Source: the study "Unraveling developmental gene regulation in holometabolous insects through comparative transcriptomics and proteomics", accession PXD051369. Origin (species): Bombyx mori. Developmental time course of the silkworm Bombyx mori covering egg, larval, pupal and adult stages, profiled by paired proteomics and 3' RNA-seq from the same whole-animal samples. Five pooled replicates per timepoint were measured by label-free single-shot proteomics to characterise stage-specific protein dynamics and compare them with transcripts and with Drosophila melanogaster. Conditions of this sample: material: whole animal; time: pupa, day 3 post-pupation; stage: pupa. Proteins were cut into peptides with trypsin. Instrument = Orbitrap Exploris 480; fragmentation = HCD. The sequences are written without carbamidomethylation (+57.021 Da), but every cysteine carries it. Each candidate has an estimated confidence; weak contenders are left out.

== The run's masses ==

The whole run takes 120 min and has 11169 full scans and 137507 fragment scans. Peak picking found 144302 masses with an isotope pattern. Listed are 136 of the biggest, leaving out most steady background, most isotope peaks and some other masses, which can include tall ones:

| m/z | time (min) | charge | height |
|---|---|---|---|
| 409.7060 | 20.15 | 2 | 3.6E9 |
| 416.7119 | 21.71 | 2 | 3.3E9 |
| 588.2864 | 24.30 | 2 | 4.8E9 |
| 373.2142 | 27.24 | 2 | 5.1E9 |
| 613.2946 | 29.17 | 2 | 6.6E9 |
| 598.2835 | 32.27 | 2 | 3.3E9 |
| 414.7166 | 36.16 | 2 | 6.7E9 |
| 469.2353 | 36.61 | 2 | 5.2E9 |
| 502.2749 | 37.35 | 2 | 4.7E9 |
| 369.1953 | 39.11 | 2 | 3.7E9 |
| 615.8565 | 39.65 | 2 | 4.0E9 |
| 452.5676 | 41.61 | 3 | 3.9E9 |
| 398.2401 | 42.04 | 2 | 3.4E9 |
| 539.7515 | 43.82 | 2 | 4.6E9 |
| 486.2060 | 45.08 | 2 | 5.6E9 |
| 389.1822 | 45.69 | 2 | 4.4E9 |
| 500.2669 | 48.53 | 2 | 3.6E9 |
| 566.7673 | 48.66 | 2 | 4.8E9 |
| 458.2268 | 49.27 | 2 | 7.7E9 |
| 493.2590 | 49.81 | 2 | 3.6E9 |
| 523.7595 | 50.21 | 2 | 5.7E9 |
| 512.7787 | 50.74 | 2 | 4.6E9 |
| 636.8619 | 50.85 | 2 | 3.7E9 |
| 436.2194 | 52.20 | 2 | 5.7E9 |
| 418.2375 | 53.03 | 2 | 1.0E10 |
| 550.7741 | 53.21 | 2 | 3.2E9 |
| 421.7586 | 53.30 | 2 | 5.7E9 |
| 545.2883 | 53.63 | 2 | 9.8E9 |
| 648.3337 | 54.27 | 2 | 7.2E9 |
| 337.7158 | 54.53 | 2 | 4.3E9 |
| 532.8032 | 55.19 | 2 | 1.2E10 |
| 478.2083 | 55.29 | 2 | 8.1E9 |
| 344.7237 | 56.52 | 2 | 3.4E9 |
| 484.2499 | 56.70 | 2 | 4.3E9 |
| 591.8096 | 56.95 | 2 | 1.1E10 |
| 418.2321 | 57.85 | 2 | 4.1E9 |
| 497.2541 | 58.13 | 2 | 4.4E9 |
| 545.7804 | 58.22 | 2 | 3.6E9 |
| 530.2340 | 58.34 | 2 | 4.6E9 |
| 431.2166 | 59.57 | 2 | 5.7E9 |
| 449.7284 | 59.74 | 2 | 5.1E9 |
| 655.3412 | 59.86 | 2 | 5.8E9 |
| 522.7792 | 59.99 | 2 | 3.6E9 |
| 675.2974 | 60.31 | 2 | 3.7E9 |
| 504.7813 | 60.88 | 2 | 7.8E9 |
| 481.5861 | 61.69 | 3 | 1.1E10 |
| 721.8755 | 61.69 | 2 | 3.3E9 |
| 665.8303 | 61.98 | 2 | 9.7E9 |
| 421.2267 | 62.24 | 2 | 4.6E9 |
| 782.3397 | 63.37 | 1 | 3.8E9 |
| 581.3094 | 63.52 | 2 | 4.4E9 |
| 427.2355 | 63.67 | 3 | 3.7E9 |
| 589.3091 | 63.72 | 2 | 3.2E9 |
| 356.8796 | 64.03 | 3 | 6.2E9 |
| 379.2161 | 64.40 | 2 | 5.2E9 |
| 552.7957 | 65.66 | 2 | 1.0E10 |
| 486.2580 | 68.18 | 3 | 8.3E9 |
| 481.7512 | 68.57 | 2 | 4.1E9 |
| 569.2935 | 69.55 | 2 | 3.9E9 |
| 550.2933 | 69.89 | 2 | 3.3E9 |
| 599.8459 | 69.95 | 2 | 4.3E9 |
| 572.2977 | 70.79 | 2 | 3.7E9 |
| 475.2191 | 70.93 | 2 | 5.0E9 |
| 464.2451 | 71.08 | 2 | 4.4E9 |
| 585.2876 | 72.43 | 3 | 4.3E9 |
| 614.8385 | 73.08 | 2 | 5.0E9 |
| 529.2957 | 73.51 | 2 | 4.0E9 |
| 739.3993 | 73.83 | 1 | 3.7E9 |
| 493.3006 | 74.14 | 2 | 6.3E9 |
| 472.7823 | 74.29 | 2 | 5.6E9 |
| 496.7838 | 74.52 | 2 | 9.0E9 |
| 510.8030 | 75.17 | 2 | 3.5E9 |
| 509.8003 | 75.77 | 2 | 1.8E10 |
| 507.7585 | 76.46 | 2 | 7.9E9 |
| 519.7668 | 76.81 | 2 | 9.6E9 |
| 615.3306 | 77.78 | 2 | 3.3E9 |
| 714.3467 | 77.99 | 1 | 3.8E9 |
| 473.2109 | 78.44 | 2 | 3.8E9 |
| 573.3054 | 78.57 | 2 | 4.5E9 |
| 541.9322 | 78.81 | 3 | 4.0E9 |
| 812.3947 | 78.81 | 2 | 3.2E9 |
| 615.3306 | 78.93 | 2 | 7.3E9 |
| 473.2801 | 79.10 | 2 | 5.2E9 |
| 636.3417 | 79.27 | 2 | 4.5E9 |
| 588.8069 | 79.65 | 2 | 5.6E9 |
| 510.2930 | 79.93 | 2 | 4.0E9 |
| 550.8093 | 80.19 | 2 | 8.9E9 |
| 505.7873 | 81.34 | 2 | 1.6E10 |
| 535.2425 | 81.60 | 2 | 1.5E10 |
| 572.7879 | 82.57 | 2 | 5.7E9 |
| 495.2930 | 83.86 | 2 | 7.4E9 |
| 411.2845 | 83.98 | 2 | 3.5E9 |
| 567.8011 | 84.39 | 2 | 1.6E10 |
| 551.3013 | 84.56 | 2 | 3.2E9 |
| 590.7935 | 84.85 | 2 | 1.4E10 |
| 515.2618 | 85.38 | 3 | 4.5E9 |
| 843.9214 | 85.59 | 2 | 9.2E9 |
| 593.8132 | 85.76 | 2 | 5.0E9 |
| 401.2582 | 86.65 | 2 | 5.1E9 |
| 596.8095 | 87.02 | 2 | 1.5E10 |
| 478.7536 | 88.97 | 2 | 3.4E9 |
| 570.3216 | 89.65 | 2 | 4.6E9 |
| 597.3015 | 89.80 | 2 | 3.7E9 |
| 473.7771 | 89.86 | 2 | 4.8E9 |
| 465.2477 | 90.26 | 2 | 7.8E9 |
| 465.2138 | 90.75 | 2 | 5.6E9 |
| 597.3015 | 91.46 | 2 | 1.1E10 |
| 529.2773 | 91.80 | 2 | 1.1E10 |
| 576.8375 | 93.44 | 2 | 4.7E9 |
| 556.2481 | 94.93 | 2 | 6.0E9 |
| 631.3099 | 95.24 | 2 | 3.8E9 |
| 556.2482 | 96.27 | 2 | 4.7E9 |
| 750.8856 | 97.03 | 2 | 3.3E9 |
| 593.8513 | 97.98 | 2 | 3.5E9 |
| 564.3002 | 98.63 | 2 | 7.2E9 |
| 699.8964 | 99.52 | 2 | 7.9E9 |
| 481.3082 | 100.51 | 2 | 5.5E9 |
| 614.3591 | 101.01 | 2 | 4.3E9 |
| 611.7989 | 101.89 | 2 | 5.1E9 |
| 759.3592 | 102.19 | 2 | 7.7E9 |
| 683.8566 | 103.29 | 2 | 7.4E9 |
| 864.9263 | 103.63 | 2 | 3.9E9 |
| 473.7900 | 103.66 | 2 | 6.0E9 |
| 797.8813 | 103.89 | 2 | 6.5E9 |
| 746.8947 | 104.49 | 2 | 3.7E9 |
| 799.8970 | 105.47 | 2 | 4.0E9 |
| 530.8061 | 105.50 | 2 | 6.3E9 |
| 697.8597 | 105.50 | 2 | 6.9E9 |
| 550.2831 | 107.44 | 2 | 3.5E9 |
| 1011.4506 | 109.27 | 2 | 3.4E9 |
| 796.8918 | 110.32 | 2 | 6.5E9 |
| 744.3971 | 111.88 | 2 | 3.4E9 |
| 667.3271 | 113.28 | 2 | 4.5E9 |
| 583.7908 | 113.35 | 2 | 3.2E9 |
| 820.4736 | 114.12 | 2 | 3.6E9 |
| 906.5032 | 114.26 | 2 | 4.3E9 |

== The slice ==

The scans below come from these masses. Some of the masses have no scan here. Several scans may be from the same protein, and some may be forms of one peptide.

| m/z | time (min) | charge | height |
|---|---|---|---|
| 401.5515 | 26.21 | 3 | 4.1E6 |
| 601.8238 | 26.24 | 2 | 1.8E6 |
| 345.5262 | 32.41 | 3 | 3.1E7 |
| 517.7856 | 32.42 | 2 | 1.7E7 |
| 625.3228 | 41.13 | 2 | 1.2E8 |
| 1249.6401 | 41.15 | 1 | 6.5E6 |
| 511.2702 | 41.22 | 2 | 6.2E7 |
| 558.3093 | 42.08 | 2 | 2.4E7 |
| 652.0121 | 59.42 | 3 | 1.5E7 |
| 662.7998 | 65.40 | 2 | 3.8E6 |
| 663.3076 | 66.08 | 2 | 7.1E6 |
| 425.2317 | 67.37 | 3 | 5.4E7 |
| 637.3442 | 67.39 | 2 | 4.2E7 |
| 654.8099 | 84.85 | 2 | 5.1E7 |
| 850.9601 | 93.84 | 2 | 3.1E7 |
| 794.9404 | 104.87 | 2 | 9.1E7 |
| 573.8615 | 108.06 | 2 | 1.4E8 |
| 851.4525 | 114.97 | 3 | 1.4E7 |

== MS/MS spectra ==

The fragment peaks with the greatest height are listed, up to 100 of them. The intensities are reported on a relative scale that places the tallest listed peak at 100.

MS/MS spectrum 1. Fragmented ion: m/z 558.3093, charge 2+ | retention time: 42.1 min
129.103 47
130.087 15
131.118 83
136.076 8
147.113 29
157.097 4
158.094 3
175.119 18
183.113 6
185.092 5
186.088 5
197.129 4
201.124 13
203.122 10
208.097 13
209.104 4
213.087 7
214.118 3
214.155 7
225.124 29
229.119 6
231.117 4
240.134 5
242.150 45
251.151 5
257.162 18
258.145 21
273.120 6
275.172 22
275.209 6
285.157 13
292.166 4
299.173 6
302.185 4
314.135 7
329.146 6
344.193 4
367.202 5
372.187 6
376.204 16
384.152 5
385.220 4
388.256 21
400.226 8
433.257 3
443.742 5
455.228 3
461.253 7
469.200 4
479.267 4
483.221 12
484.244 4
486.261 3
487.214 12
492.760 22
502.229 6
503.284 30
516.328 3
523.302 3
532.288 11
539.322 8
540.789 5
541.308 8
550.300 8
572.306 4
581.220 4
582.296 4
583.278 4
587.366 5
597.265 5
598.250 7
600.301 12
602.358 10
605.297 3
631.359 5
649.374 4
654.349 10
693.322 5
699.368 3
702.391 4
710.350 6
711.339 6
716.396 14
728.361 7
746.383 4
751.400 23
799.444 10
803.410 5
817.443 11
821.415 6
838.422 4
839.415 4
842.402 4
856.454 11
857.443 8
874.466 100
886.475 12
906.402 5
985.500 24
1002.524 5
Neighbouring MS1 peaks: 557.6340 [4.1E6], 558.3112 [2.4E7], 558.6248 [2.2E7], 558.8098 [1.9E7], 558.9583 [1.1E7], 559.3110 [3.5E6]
Best match: LQGTNVDIQK (99%)
Protein: Uncharacterized protein (A0A8R1WKH8)
Peak labels: 129.103 (y1-H2O); 130.087 (y1-NH3); 147.113 (y1); 158.094 (internal QG-CO); 186.088 (internal QG); 214.118 (internal NV); 214.155 (a2); 225.124 (b2-NH3); 242.150 (b2); 257.162 (y2-H2O); 258.145 (y2-NH3); 273.120 (internal GTN); 275.172 (y2); 299.173 (b3); 329.146 (internal NVD); 372.187 (internal GTNV); 388.256 (y3); 486.261 (y4-NH3); 492.760 (y9-H2O^2+); 503.284 (y4); 602.358 (y5); 699.368 (y6-NH3); 710.350 (b7-H2O); 711.339 (b7-NH3); 716.396 (y6); 728.361 (b7); 817.443 (y7); 856.454 (y8-H2O); 857.443 (y8-NH3); 874.466 (y8); 985.500 (y9-NH3); 1002.524 (y9)
Probably co-isolated: EVLHAVDGTPDTYKK (3+, m/z 558.29): 229.119 (b2); 275.209 (y2); 539.322 (y4); 550.300 (b5); 654.349 (y5); 751.400 (y6); 821.415 (b8)

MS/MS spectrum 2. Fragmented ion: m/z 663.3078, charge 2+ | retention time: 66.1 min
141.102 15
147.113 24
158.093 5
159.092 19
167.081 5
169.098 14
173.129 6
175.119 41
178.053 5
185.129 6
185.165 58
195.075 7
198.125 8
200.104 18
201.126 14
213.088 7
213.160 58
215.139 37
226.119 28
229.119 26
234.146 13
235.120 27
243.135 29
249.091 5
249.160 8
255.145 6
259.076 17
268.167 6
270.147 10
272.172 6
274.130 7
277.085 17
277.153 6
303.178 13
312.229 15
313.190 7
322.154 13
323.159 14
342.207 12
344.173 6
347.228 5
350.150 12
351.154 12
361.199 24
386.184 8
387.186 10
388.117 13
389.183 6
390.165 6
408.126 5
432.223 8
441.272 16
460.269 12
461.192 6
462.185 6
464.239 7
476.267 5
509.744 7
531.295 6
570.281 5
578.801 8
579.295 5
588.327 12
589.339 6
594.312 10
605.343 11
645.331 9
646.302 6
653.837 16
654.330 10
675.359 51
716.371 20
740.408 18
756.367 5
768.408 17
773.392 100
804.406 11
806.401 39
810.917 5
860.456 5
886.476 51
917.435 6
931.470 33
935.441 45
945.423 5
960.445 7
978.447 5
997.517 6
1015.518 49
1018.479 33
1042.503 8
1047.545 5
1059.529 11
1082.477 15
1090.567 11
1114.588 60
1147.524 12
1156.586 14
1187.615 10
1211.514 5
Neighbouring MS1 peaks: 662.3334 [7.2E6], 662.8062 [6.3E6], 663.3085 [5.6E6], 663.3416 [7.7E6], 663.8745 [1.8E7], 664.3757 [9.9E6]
Best match: IEM[+15.9949]EMSQVWR at M+1 (99%)
Protein: Uncharacterized protein (A0A8R1WKH8)
Peak labels: 158.093 (y1-NH3); 159.092 (imm W); 175.119 (y1); 215.139 (a2); 243.135 (b2); 344.173 (y2-NH3); 361.199 (y2); 408.126 (internal M[+15.9949]EM); 460.269 (y3); 588.327 (y4); 675.359 (y5); 806.401 (y6); 917.435 (y7-H2O); 935.441 (y7); 1018.479 (y8-CH4SO); 1082.477 (y8); 1147.524 (y9-CH4SO); 1211.514 (y9)

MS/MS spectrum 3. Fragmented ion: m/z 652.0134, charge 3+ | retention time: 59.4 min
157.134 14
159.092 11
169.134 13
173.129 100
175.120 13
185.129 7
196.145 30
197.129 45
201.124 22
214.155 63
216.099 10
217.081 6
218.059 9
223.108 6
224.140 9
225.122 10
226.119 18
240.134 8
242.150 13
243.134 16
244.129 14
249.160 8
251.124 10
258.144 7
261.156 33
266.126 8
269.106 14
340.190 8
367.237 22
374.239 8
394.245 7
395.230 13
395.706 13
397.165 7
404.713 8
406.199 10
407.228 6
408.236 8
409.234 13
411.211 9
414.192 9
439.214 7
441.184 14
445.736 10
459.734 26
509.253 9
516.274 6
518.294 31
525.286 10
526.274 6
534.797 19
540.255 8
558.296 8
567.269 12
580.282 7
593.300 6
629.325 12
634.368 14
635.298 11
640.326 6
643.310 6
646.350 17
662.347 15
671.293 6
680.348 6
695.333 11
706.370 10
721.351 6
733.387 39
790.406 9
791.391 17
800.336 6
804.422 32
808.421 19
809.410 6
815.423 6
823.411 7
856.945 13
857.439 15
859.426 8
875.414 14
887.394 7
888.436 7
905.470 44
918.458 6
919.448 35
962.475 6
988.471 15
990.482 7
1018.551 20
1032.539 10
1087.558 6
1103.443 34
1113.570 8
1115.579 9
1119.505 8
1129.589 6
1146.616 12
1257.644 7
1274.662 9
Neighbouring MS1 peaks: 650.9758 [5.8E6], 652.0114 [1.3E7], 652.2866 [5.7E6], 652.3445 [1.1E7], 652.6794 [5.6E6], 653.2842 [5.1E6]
Best match: QIGIMHQQLTASQGSLNK (99%)
Protein: Uncharacterized protein (A0A8R1WKH8)
Peak labels: 173.129 (internal SL-CO); 201.124 (internal SL); 214.155 (a2); 216.099 (internal SQ); 224.140 (b2-H2O); 225.122 (b2-NH3); 240.134 (internal GSL-H2O); 242.150 (b2); 244.129 (y2-NH3); 258.144 (internal GSL); 261.156 (y2); 266.126 (internal HQ); 269.106 (internal MH); 374.239 (y3); 394.245 (b4-H2O); 395.230 (b4-NH3); 395.706 (b7-H2O^2+); 397.165 (internal MHQ); 404.713 (b7^2+); 439.214 (internal GIMH); 459.734 (b8-H2O^2+); 516.274 (b9-H2O^2+); 518.294 (y5); 525.286 (b9^2+); 526.274 (b5-NH3); 629.325 (y6-NH3); 646.350 (y6); 662.347 (b6-H2O); 680.348 (b6); 706.370 (y13^2+); 733.387 (y7); 790.406 (b7-H2O); 791.391 (b7-NH3); 804.422 (y8); 808.421 (b7); 856.945 (y16^2+); 857.439 (y16^2+ isotope); 888.436 (y9-NH3); 905.470 (y9); 918.458 (b8-H2O); 919.448 (b8-NH3); 1018.551 (y10); 1032.539 (b9-NH3); 1129.589 (y11-NH3); 1146.616 (y11); 1257.644 (y12-NH3); 1274.662 (y12)

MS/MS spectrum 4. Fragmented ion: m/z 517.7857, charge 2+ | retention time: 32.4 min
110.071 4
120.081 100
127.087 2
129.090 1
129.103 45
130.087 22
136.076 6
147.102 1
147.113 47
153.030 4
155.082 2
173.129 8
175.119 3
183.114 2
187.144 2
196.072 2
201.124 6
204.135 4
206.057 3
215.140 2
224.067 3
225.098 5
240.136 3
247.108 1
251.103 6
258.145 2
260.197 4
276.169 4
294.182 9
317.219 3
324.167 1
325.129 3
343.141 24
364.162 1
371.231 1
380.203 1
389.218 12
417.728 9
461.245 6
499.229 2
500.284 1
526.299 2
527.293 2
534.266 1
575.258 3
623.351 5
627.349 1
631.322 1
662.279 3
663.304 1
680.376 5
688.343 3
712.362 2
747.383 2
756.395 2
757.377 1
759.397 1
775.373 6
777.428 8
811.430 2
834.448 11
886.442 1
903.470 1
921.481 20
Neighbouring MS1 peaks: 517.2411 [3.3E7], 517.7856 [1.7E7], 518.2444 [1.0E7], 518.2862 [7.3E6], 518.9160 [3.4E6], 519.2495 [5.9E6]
Best match: ISGPGPHEIK (99%)
Protein: Uncharacterized protein (A0A8R1WKH8)
Peak labels: 110.071 (imm H); 127.087 (internal GP-CO); 129.103 (y1-H2O); 130.087 (y1-NH3); 147.113 (y1); 155.082 (internal GP); 173.129 (a2); 183.114 (b2-H2O); 201.124 (b2); 240.136 (b3-H2O); 258.145 (b3); 260.197 (y2); 364.162 (internal PHE); 371.231 (y3-H2O); 389.218 (y7^2+); 417.728 (y8^2+); 461.245 (y9^2+); 526.299 (y4); 623.351 (y5); 631.322 (internal PGPHEI); 680.376 (y6); 747.383 (a8); 775.373 (b8); 777.428 (y7); 834.448 (y8); 903.470 (y9-H2O); 921.481 (y9)

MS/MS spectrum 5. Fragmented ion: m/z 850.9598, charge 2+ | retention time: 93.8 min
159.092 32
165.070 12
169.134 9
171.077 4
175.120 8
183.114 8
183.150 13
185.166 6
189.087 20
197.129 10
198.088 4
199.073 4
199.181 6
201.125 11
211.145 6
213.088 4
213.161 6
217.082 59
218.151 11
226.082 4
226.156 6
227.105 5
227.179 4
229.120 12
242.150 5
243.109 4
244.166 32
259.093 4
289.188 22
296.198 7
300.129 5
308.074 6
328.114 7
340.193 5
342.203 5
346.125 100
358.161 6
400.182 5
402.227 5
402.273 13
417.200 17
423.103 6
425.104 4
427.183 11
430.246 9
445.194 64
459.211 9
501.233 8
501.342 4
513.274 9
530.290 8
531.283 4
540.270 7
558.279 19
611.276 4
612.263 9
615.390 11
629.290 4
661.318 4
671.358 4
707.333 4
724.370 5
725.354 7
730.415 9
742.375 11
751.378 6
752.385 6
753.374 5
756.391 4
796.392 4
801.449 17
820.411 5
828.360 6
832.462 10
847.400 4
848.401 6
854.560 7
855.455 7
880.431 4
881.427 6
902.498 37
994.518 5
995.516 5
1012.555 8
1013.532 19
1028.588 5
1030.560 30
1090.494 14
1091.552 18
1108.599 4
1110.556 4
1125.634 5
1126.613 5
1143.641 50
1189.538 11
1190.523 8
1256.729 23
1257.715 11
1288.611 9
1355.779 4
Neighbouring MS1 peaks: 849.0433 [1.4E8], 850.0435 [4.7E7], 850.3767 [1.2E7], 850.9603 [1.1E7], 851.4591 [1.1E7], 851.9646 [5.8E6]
Best match: SEEVILQTADNVIAAK (99%)
Protein: Uncharacterized protein (A0A8R1WKH8)
Peak labels: 185.166 (internal VI-CO); 189.087 (a2); 199.073 (b2-H2O); 201.125 (y2-NH3); 213.161 (internal VI); 217.082 (b2); 218.151 (y2); 229.120 (internal EV); 242.150 (internal LQ); 259.093 (internal EE); 289.188 (y3); 328.114 (b3-H2O); 342.203 (internal EVI); 346.125 (b3); 358.161 (internal EEV); 400.182 (internal ADNV); 402.273 (y4); 417.200 (a4); 427.183 (b4-H2O); 445.194 (b4); 501.342 (y5); 540.270 (b5-H2O); 558.279 (b5); 615.390 (y6); 671.358 (b6); 730.415 (y7); 801.449 (y8); 902.498 (y9); 1012.555 (y10-H2O); 1013.532 (y10-NH3); 1030.560 (y10); 1125.634 (y11-H2O); 1126.613 (y11-NH3); 1143.641 (y11); 1256.729 (y12)

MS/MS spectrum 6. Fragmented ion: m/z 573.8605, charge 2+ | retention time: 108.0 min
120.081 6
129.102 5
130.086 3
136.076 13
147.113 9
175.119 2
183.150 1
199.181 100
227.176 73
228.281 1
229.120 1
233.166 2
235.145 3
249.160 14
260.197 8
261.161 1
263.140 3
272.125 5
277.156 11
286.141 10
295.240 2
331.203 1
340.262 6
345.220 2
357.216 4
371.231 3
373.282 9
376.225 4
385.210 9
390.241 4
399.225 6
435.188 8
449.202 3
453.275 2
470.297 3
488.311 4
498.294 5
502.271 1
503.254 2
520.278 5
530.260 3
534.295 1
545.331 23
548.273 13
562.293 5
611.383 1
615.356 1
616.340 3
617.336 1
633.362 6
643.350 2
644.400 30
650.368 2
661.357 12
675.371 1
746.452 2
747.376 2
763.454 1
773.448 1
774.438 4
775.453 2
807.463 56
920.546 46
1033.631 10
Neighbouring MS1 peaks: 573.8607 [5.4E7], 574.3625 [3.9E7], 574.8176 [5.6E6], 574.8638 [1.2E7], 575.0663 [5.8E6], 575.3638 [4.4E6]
Best match: ILIYVGDLIK (99%)
Protein: Uncharacterized protein (A0A8R1WKH8)
Peak labels: 129.102 (y1-H2O); 130.086 (y1-NH3); 136.076 (imm Y); 147.113 (y1); 199.181 (a2); 227.176 (b2); 229.120 (internal DL); 235.145 (internal YV-CO); 249.160 (internal IY-CO); 260.197 (y2); 263.140 (internal YV); 272.125 (internal VGD); 277.156 (internal IY); 286.141 (internal GDL); 340.262 (b3); 373.282 (y3); 376.225 (internal IYV); 385.210 (internal VGDL); 390.241 (internal LIY); 399.225 (internal GDLI); 435.188 (internal YVGD); 470.297 (y4-H2O); 488.311 (y4); 545.331 (y5); 644.400 (y6); 774.438 (b7); 807.463 (y7); 920.546 (y8); 1033.631 (y9)

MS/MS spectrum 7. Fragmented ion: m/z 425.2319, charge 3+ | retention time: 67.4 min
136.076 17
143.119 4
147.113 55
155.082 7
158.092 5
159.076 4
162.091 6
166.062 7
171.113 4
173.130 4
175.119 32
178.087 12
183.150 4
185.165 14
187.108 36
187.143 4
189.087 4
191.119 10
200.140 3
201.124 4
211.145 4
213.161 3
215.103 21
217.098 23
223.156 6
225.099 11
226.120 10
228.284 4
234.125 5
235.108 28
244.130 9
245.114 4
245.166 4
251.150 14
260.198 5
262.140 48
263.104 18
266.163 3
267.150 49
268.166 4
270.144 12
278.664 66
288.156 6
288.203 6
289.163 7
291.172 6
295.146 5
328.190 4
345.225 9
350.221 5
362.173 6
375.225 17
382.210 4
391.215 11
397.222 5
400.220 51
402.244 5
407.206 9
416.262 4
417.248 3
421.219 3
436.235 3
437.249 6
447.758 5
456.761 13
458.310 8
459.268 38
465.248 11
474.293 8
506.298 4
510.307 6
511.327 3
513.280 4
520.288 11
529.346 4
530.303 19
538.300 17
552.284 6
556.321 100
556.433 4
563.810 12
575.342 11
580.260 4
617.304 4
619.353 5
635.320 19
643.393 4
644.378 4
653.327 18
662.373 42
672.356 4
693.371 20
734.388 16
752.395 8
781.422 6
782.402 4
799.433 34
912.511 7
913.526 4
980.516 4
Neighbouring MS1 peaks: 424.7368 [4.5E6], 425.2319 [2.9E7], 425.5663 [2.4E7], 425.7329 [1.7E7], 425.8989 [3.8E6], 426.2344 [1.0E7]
Best match: FDVIHSTVIDK (99%)
Protein: Uncharacterized protein (A0A8R1WKH8)
Peak labels: 147.113 (y1); 235.108 (a2); 244.130 (y2-H2O); 245.114 (y2-NH3); 262.140 (y2); 263.104 (b2); 270.144 (internal STV-H2O); 288.156 (internal STV); 328.190 (internal DVI); 350.221 (internal VIH); 362.173 (b3); 375.225 (y3); 391.215 (y7-H2O^2+); 400.220 (y7^2+); 437.249 (internal VIHS); 447.758 (y8-H2O^2+); 456.761 (y8^2+); 465.248 (internal DVIH); 474.293 (y4); 506.298 (y9^2+); 563.810 (y10^2+); 575.342 (y5); 662.373 (y6); 781.422 (y7-H2O); 782.402 (y7-NH3); 799.433 (y7); 912.511 (y8)

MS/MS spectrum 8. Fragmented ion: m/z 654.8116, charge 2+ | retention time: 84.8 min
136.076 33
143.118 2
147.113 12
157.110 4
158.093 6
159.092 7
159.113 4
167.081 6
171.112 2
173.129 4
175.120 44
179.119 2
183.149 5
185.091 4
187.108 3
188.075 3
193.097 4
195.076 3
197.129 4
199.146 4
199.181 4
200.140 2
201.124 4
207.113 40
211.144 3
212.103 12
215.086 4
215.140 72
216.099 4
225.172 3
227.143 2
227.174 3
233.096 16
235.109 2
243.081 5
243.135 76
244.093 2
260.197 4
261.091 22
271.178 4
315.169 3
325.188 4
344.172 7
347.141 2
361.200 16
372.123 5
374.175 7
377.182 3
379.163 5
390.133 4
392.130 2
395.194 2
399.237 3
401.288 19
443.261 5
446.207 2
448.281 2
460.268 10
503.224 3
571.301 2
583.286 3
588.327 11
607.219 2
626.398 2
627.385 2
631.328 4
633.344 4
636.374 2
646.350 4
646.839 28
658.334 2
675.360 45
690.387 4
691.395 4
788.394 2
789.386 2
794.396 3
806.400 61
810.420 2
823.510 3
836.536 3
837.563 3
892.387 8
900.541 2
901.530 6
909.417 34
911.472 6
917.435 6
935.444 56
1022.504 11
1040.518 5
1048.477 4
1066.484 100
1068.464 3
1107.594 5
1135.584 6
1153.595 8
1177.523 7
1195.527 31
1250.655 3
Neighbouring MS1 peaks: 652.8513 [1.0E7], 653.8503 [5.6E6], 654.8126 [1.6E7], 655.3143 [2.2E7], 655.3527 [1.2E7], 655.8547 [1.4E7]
Best match: IEMEMSQVWR (99%)
Protein: Uncharacterized protein (A0A8R1WKH8)
Peak labels: 157.110 (y1-H2O); 158.093 (y1-NH3); 159.092 (imm W); 175.120 (y1); 215.140 (a2); 216.099 (internal SQ); 233.096 (internal EM-CO); 243.081 (internal EM-H2O); 243.135 (b2); 261.091 (internal EM); 315.169 (internal SQV); 344.172 (y2-NH3); 347.141 (internal MSQ); 361.200 (y2); 372.123 (internal EME-H2O); 374.175 (b3); 390.133 (internal EME); 392.130 (internal MEM); 395.194 (y6-NH3^2+); 446.207 (internal MSQV); 460.268 (y3); 571.301 (y4-NH3); 588.327 (y4); 658.334 (y5-NH3); 675.360 (y5); 788.394 (y6-H2O); 806.400 (y6); 917.435 (y7-H2O); 935.444 (y7); 1048.477 (y8-H2O); 1066.484 (y8); 1177.523 (y9-H2O); 1195.527 (y9)
Probably co-isolated: RLETMYDLLR (2+, m/z 655.35): 399.237 (b3); 401.288 (y3); 631.328 (b5); 810.420 (y6); 909.417 (b7); 911.472 (y7); 1022.504 (b8); 1040.518 (y8); 1135.584 (b9); 1153.595 (y9)

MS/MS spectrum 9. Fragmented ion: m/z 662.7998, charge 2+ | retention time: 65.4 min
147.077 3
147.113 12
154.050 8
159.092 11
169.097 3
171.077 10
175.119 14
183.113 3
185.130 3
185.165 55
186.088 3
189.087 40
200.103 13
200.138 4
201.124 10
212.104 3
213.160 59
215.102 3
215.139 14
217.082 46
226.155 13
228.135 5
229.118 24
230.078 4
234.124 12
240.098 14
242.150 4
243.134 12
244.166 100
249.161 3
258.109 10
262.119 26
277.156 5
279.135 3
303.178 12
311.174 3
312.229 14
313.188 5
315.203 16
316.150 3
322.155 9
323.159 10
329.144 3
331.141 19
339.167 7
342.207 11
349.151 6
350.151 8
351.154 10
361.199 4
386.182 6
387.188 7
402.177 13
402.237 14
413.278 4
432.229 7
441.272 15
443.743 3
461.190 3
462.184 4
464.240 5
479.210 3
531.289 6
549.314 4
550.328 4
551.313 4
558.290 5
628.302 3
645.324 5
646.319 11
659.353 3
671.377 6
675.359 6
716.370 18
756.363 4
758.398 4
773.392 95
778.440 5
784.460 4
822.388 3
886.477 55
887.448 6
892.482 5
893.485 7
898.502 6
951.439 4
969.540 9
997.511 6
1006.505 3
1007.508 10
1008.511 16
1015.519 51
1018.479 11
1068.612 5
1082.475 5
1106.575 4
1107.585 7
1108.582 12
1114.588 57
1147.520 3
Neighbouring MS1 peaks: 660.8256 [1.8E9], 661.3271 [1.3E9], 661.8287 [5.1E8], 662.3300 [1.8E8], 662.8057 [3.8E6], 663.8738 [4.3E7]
Against scan 8, the neutral mass is about 15.98 Da heavier. The peaks in common include scan 8's b2, y1, y2 and y5. Moved by the same mass: that scan's y6 to 822.388, y7 to 951.439, y8 to 1082.475.
Best match: IEMEM[+15.9949]SQVWR (90%)
Protein: Uncharacterized protein (A0A8R1WKH8)
Peak labels: 159.092 (imm W); 175.119 (y1); 215.139 (a2); 243.134 (b2); 361.199 (y2); 675.359 (y5); 758.398 (y6-CH4SO); 822.388 (y6); 951.439 (y7); 1018.479 (y8-CH4SO); 1082.475 (y8); 1147.520 (y9-CH4SO)
Probably co-isolated: EQVANLINAEPK (2+, m/z 663.36): 147.113 (y1); 244.166 (y2); 258.109 (b2); 558.290 (y5); 671.377 (y6); 784.460 (y7); 898.502 (y8); 969.540 (y9); 1068.612 (y10)

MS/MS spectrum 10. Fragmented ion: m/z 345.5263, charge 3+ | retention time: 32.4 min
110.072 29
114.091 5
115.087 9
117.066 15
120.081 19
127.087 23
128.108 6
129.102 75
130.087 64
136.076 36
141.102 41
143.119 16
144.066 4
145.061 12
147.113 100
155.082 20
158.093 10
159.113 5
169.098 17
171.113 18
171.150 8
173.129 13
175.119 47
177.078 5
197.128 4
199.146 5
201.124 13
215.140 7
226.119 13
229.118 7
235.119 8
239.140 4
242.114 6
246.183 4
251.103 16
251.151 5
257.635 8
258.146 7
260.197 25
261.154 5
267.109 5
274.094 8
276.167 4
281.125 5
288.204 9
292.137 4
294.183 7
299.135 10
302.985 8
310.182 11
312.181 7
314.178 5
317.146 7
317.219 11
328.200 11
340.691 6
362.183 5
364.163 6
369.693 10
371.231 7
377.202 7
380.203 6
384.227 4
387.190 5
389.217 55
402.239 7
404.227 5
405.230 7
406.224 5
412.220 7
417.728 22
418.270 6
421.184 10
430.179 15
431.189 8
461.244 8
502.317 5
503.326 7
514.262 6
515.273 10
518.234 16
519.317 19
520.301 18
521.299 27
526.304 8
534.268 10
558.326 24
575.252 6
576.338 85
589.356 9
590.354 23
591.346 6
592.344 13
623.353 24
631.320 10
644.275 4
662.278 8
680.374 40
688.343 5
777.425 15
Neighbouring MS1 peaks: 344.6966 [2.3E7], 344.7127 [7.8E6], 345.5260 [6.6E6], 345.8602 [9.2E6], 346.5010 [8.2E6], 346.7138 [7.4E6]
Same neutral mass as scan 4, in a different charge state and at about the same time. Recurring here: scan 4's y2, y4, y5, y6, y7, y7^2+, y8^2+ and y9^2+.
Best match: ISGPGPHEIK (99%)
Protein: Uncharacterized protein (A0A8R1WKH8)
Peak labels: 110.072 (imm H); 129.102 (y1-H2O); 130.087 (y1-NH3); 147.113 (y1); 173.129 (a2); 201.124 (b2); 242.114 (internal SGP); 258.146 (b3); 260.197 (y2); 299.135 (internal SGPG); 312.181 (y5^2+); 340.691 (y6^2+); 364.163 (internal PHE); 371.231 (y3-H2O); 384.227 (a5); 389.217 (y7^2+); 412.220 (b5); 417.728 (y8^2+); 421.184 (internal GPHE); 461.244 (y9^2+); 518.234 (internal PGPHE); 526.304 (y4); 623.353 (y5); 631.320 (internal PGPHEI); 680.374 (y6); 777.425 (y7)

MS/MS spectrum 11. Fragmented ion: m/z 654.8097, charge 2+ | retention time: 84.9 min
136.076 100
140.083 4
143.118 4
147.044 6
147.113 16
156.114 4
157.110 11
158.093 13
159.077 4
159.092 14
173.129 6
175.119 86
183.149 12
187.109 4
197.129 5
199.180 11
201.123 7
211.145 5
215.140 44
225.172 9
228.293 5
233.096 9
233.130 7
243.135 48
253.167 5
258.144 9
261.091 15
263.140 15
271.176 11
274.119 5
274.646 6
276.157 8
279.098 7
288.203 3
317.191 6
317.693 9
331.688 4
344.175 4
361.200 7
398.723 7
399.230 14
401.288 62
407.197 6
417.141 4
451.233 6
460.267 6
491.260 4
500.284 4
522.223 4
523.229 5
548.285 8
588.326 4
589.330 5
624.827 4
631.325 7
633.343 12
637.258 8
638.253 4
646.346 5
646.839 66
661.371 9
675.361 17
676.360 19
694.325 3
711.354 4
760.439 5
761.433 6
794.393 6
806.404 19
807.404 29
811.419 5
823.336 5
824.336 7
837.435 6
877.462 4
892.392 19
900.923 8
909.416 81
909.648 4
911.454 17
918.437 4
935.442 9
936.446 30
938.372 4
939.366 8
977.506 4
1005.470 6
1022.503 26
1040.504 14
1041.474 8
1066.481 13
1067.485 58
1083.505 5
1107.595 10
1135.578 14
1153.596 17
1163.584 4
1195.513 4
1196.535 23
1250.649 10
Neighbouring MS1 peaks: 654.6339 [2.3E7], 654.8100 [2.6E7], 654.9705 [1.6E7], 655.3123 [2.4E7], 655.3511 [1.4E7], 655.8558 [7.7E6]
The same precursor as scan 8 and at about the same time. Shared peaks include scan 8's y1, y2, y3, y4, y5, y6, y7 and y8.
Best match: IEMEMSQVWR (99%)
Protein: Uncharacterized protein (A0A8R1WKH8)
Peak labels: 157.110 (y1-H2O); 158.093 (y1-NH3); 159.092 (imm W); 175.119 (y1); 215.140 (a2); 243.135 (b2); 344.175 (y2-NH3); 361.200 (y2); 460.267 (y3); 588.326 (y4); 675.361 (y5); 806.404 (y6); 935.442 (y7); 1066.481 (y8)
Probably co-isolated: RLETMYDLLR (2+, m/z 655.35): 288.203 (y2); 401.288 (y3); 500.284 (b4); 631.325 (b5); 794.393 (b6); 909.416 (b7); 1022.503 (b8); 1040.504 (y8); 1135.578 (b9); 1153.596 (y9)

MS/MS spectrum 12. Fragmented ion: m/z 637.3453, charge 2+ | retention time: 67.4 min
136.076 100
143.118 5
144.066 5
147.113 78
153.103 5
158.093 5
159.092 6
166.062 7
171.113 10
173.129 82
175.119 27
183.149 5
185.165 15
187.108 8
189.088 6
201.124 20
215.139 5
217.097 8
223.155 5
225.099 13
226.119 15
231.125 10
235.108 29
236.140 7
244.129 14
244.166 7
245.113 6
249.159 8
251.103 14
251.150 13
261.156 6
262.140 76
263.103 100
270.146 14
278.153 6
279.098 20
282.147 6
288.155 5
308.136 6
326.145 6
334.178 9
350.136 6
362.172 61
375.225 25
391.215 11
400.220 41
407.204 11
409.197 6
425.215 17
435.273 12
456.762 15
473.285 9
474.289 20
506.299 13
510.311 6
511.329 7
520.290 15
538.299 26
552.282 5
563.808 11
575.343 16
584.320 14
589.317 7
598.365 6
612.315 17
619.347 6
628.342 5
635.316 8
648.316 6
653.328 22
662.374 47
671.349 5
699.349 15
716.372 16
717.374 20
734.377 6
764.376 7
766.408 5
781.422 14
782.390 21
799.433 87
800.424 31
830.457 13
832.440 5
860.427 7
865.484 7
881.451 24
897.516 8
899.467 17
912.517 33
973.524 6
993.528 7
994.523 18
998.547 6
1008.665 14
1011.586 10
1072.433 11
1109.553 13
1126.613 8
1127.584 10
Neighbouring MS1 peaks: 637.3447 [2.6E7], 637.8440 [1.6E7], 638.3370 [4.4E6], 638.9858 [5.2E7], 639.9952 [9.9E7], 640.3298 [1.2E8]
The same neutral mass as scan 7, in a different charge state and at about the same time. Shared peaks include scan 7's y5, y6, y7, y7^2+, y8, y8^2+, y9^2+ and y10^2+.
Best match: FDVIHSTVIDK (99%)
Protein: Uncharacterized protein (A0A8R1WKH8)
Peak labels: 147.113 (y1); 173.129 (internal TV-CO); 189.088 (internal ST); 201.124 (internal TV); 223.155 (internal IH-CO); 225.099 (internal HS); 235.108 (a2); 244.129 (y2-H2O); 245.113 (y2-NH3); 251.150 (internal IH); 262.140 (y2); 263.103 (b2); 270.146 (internal STV-H2O); 288.155 (internal STV); 308.136 (internal HST-H2O); 326.145 (internal HST); 334.178 (a3); 362.172 (b3); 375.225 (y3); 391.215 (y7-H2O^2+); 400.220 (y7^2+); 425.215 (internal HSTV); 456.762 (y8^2+); 474.289 (y4); 506.299 (y9^2+); 563.808 (y10^2+); 575.343 (y5); 584.320 (a5); 612.315 (b5); 628.342 (parent-H2O^2+); 662.374 (y6); 671.349 (a6); 699.349 (b6); 781.422 (y7-H2O); 782.390 (b7-H2O); 799.433 (y7); 881.451 (b8-H2O); 899.467 (b8); 912.517 (y8); 1011.586 (y9); 1126.613 (y10); 1127.584 (b10)

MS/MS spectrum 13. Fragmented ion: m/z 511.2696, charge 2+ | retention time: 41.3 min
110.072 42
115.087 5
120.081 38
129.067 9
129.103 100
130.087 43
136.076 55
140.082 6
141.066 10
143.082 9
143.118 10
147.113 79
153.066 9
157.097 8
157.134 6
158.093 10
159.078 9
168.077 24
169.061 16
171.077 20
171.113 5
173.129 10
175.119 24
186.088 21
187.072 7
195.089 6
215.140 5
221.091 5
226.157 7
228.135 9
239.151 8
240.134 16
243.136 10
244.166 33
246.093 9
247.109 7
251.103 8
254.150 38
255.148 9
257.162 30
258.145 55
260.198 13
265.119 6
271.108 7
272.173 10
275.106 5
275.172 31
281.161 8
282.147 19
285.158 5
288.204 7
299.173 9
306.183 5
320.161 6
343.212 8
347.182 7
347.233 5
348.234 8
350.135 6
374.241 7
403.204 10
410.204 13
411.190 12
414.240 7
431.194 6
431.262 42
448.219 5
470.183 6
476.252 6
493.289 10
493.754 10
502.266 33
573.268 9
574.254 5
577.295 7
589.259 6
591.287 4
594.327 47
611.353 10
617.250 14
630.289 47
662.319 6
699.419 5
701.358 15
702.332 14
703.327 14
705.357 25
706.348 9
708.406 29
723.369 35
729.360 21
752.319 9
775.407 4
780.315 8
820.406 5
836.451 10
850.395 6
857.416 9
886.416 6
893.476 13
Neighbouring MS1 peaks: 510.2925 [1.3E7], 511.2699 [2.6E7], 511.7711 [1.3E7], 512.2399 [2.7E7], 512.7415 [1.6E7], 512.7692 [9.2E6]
Best match: QGIEYGVQK (99%)
Protein: Uncharacterized protein (A0A8R1WKH8)
Peak labels: 129.103 (y1-H2O); 130.087 (y1-NH3); 136.076 (imm Y); 143.118 (internal GI-CO); 147.113 (y1); 157.097 (internal GV); 158.093 (a2); 168.077 (b2-H2O); 169.061 (b2-NH3); 171.113 (internal GI); 186.088 (b2); 215.140 (internal IE-CO); 221.091 (internal YG); 228.135 (internal VQ); 243.136 (internal IE); 257.162 (y2-H2O); 258.145 (y2-NH3); 275.172 (y2); 281.161 (b3-H2O); 282.147 (b3-NH3); 285.158 (internal GVQ); 299.173 (b3); 320.161 (internal YGV); 350.135 (internal EYG); 374.241 (y3); 410.204 (b4-H2O); 411.190 (b4-NH3); 414.240 (y4-NH3); 431.262 (y4); 448.219 (internal YGVQ); 502.266 (parent-H2O^2+); 573.268 (b5-H2O); 574.254 (b5-NH3); 577.295 (y5-NH3); 594.327 (y5); 630.289 (b6-H2O); 705.357 (y6-H2O); 706.348 (y6-NH3); 723.369 (y6); 729.360 (b7-H2O); 836.451 (y7); 857.416 (b8-H2O); 893.476 (y8)
Probably co-isolated: HGSMGFYPK (2+, m/z 512.24): 195.089 (b2); 244.166 (y2); 470.183 (b5); 617.250 (b6); 780.315 (b7); 886.416 (y8)

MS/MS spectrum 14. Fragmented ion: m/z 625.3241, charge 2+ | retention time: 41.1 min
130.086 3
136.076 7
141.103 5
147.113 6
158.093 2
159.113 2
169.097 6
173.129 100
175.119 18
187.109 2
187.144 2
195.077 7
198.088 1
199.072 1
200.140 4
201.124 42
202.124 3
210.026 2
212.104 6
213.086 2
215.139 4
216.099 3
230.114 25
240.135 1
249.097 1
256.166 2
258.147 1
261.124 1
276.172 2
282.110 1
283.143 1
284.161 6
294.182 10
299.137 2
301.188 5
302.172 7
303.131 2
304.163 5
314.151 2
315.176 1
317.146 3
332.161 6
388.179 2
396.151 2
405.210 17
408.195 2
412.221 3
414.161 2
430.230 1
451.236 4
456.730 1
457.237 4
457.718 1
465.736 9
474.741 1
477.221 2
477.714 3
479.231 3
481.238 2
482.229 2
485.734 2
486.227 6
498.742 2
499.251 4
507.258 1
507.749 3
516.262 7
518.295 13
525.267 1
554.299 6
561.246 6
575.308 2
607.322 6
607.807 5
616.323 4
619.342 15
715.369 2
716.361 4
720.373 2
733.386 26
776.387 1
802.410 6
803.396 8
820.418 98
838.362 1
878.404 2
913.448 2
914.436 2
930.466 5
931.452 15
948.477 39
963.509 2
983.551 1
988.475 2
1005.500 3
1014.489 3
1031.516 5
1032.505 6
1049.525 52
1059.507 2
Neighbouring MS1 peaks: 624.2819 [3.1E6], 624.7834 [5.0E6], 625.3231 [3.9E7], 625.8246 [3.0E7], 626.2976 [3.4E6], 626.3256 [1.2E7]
Best match: SLTQSNTLTER (99%)
Protein: Uncharacterized protein (A0A8R1WKH8)
Peak labels: 158.093 (y1-NH3); 173.129 (a2); 175.119 (y1); 187.144 (internal LT-CO); 198.088 (internal QS-H2O); 201.124 (b2); 212.104 (internal TQ-H2O); 215.139 (internal LT); 216.099 (internal QS); 230.114 (internal TQ); 284.161 (b3-H2O); 299.137 (internal TQS-H2O); 302.172 (b3); 303.131 (internal SNT); 304.163 (y2); 317.146 (internal TQS); 388.179 (y3-NH3); 405.210 (y3); 412.221 (b4-H2O); 430.230 (b4); 465.736 (y8-H2O^2+); 474.741 (y8^2+); 499.251 (b5-H2O); 516.262 (y9-H2O^2+); 518.295 (y4); 525.267 (y9^2+); 616.323 (parent-H2O^2+); 619.342 (y5); 715.369 (y6-H2O); 716.361 (y6-NH3); 733.386 (y6); 802.410 (y7-H2O); 803.396 (y7-NH3); 820.418 (y7); 930.466 (y8-H2O); 931.452 (y8-NH3); 948.477 (y8); 1031.516 (y9-H2O); 1032.505 (y9-NH3); 1049.525 (y9)

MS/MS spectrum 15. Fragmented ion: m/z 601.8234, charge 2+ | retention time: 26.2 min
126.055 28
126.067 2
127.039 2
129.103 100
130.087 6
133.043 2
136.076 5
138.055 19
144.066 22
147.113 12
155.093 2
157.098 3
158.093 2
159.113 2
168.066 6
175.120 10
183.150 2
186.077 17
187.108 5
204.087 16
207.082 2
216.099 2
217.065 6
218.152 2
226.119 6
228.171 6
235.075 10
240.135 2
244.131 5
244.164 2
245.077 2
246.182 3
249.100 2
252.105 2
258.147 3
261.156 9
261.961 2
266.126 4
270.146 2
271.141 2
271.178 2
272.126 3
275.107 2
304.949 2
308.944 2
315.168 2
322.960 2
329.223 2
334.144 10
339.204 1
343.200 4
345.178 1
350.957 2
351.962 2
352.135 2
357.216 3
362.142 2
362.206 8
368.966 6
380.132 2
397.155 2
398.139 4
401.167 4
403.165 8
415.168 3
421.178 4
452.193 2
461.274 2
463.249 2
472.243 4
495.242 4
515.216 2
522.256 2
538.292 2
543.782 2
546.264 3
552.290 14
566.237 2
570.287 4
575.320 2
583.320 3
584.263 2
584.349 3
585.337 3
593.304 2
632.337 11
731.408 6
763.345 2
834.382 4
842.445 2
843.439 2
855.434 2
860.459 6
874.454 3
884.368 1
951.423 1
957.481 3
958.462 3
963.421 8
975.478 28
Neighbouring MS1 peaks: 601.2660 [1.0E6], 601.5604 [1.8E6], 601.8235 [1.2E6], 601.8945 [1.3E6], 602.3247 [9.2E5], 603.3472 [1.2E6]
Best match: VKDEVGNVTNK (99%)
Protein: Uncharacterized protein (A0A8R1WKH8)
Peak labels: 129.103 (y1-H2O); 130.087 (y1-NH3); 147.113 (y1); 228.171 (b2); 244.131 (y2-NH3); 261.156 (y2); 271.141 (internal VGN); 315.168 (internal NVT); 343.200 (b3); 345.178 (y3-NH3); 362.206 (y3); 401.167 (internal DEVG); 461.274 (y4); 472.243 (b4); 543.782 (y10-NH3^2+); 552.290 (y10^2+); 575.320 (y5); 593.304 (parent-NH3^2+); 632.337 (y6); 731.408 (y7); 842.445 (y8-H2O); 860.459 (y8); 958.462 (y9-NH3); 975.478 (y9)

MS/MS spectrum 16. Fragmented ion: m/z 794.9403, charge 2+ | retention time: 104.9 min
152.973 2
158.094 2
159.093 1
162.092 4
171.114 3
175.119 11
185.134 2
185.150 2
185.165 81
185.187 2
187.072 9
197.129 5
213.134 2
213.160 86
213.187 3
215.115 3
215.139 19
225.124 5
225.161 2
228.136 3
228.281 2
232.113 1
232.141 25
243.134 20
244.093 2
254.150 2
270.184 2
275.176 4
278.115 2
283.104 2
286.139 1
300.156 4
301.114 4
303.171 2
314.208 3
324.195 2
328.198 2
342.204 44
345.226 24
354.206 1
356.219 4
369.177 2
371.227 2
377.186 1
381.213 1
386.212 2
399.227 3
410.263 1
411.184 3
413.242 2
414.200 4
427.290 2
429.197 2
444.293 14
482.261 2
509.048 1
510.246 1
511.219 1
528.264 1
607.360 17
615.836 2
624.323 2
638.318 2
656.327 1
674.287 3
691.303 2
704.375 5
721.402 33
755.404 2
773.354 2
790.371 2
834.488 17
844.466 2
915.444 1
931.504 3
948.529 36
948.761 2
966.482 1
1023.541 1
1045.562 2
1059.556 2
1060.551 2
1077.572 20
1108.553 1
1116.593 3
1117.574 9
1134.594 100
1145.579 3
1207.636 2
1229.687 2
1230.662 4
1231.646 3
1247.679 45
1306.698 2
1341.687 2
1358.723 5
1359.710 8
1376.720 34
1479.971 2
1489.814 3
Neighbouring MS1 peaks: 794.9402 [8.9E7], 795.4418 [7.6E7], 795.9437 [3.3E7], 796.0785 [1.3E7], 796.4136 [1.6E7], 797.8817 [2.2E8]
Best match: VLELGENLNYVLGR (99%)
Protein: Uncharacterized protein (A0A8R1WKH8)
Peak labels: 158.094 (y1-NH3); 171.114 (internal LG); 175.119 (y1); 185.165 (a2); 187.072 (internal GE); 213.160 (b2); 215.115 (y2-NH3); 215.139 (internal LE-CO); 225.124 (internal LE-H2O); 228.136 (internal NL); 232.141 (y2); 243.134 (internal LE); 244.093 (internal EN); 270.184 (internal VLG); 278.115 (internal NY); 283.104 (internal GEN-H2O); 300.156 (internal ELG); 301.114 (internal GEN); 314.208 (a3); 324.195 (b3-H2O); 328.198 (y3-NH3); 342.204 (b3); 345.226 (y3); 356.219 (internal LEL); 377.186 (internal NYV); 413.242 (internal LELG); 414.200 (internal LGEN); 429.197 (internal ELGE); 444.293 (y4); 607.360 (y5); 704.375 (y6-NH3); 721.402 (y6); 834.488 (y7); 931.504 (y8-NH3); 948.529 (y8); 1059.556 (y9-H2O); 1060.551 (y9-NH3); 1077.572 (y9); 1116.593 (y10-H2O); 1117.574 (y10-NH3); 1134.594 (y10); 1145.579 (b10); 1230.662 (y11-NH3); 1247.679 (y11); 1358.723 (y12-H2O); 1376.720 (y12); 1489.814 (y13)

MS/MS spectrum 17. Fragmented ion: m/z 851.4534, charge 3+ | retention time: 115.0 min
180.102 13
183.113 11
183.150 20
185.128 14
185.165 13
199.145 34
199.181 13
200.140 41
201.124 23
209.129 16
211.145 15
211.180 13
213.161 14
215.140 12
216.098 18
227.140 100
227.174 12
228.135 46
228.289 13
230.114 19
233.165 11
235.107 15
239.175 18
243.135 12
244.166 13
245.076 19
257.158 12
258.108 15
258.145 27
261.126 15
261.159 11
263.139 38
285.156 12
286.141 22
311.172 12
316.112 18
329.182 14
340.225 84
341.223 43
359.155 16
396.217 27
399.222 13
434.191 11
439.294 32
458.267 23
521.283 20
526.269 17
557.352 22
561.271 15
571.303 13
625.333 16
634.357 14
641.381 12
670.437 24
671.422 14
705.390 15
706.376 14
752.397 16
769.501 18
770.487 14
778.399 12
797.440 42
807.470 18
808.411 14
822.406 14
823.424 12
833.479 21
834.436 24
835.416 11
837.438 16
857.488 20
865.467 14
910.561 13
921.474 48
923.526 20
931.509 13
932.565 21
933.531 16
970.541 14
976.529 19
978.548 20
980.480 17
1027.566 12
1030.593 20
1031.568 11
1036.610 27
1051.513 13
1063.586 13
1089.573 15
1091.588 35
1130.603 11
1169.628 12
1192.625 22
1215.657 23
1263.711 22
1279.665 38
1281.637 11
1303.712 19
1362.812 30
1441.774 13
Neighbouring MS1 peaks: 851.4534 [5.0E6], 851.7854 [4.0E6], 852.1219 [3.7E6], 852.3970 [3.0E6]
Best match: [+43.0058]-LALVTQEFSQISTGLSEALM[+15.9949]NLK (40%)
Protein: Uncharacterized protein (A0A8R1WKH8), if the peptide is right
Peak labels: 200.140 (a2); 228.135 (b2); 341.223 (b3); 521.283 (y4); 634.357 (y5); 705.390 (y6); 752.397 (y14-NH3^2+); 834.436 (y7); 921.474 (y8); 1091.588 (y10); 1192.625 (y11); 1215.657 (y12-CH4SO); 1279.665 (y12)

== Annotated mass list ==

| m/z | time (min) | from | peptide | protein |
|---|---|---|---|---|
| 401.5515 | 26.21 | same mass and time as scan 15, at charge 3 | VKDEVGNVTNK | Uncharacterized protein (A0A8R1WKH8) |
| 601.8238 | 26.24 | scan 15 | VKDEVGNVTNK | Uncharacterized protein (A0A8R1WKH8) |
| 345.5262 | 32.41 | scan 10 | ISGPGPHEIK | Uncharacterized protein (A0A8R1WKH8) |
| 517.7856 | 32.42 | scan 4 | ISGPGPHEIK | Uncharacterized protein (A0A8R1WKH8) |
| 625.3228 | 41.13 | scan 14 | SLTQSNTLTER | Uncharacterized protein (A0A8R1WKH8) |
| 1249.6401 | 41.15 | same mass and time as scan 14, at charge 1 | SLTQSNTLTER | Uncharacterized protein (A0A8R1WKH8) |
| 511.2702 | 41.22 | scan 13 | QGIEYGVQK | Uncharacterized protein (A0A8R1WKH8) |
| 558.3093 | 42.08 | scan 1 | LQGTNVDIQK | Uncharacterized protein (A0A8R1WKH8) |
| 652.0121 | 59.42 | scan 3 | QIGIMHQQLTASQGSLNK | Uncharacterized protein (A0A8R1WKH8) |
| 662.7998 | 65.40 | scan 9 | IEMEM[+15.9949]SQVWR | Uncharacterized protein (A0A8R1WKH8) |
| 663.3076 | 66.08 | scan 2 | IEM[+15.9949]EMSQVWR at M+1 | Uncharacterized protein (A0A8R1WKH8) |
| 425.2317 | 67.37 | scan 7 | FDVIHSTVIDK | Uncharacterized protein (A0A8R1WKH8) |
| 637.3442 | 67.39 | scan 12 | FDVIHSTVIDK | Uncharacterized protein (A0A8R1WKH8) |
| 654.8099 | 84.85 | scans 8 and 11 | IEMEMSQVWR | Uncharacterized protein (A0A8R1WKH8) |
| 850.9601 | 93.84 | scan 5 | SEEVILQTADNVIAAK | Uncharacterized protein (A0A8R1WKH8) |
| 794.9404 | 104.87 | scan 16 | VLELGENLNYVLGR | Uncharacterized protein (A0A8R1WKH8) |
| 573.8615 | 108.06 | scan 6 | ILIYVGDLIK | Uncharacterized protein (A0A8R1WKH8) |
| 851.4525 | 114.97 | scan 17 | [+43.0058]-LALVTQEFSQISTGLSEALM[+15.9949]NLK (only a guess) | Uncharacterized protein (A0A8R1WKH8), if the peptide is right |

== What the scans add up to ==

- Scans 1, 2, 3, 4, 5, 6, 7, 8, 9, 10, 11, 12, 13, 14, 15 and 16: 11 peptides of Uncharacterized protein (A0A8R1WKH8). These scans cover residues 318-338, 360-394, 408-418, 430-457, 476-500 and 535-544 of its 549 residues. Scan 17 may belong here too.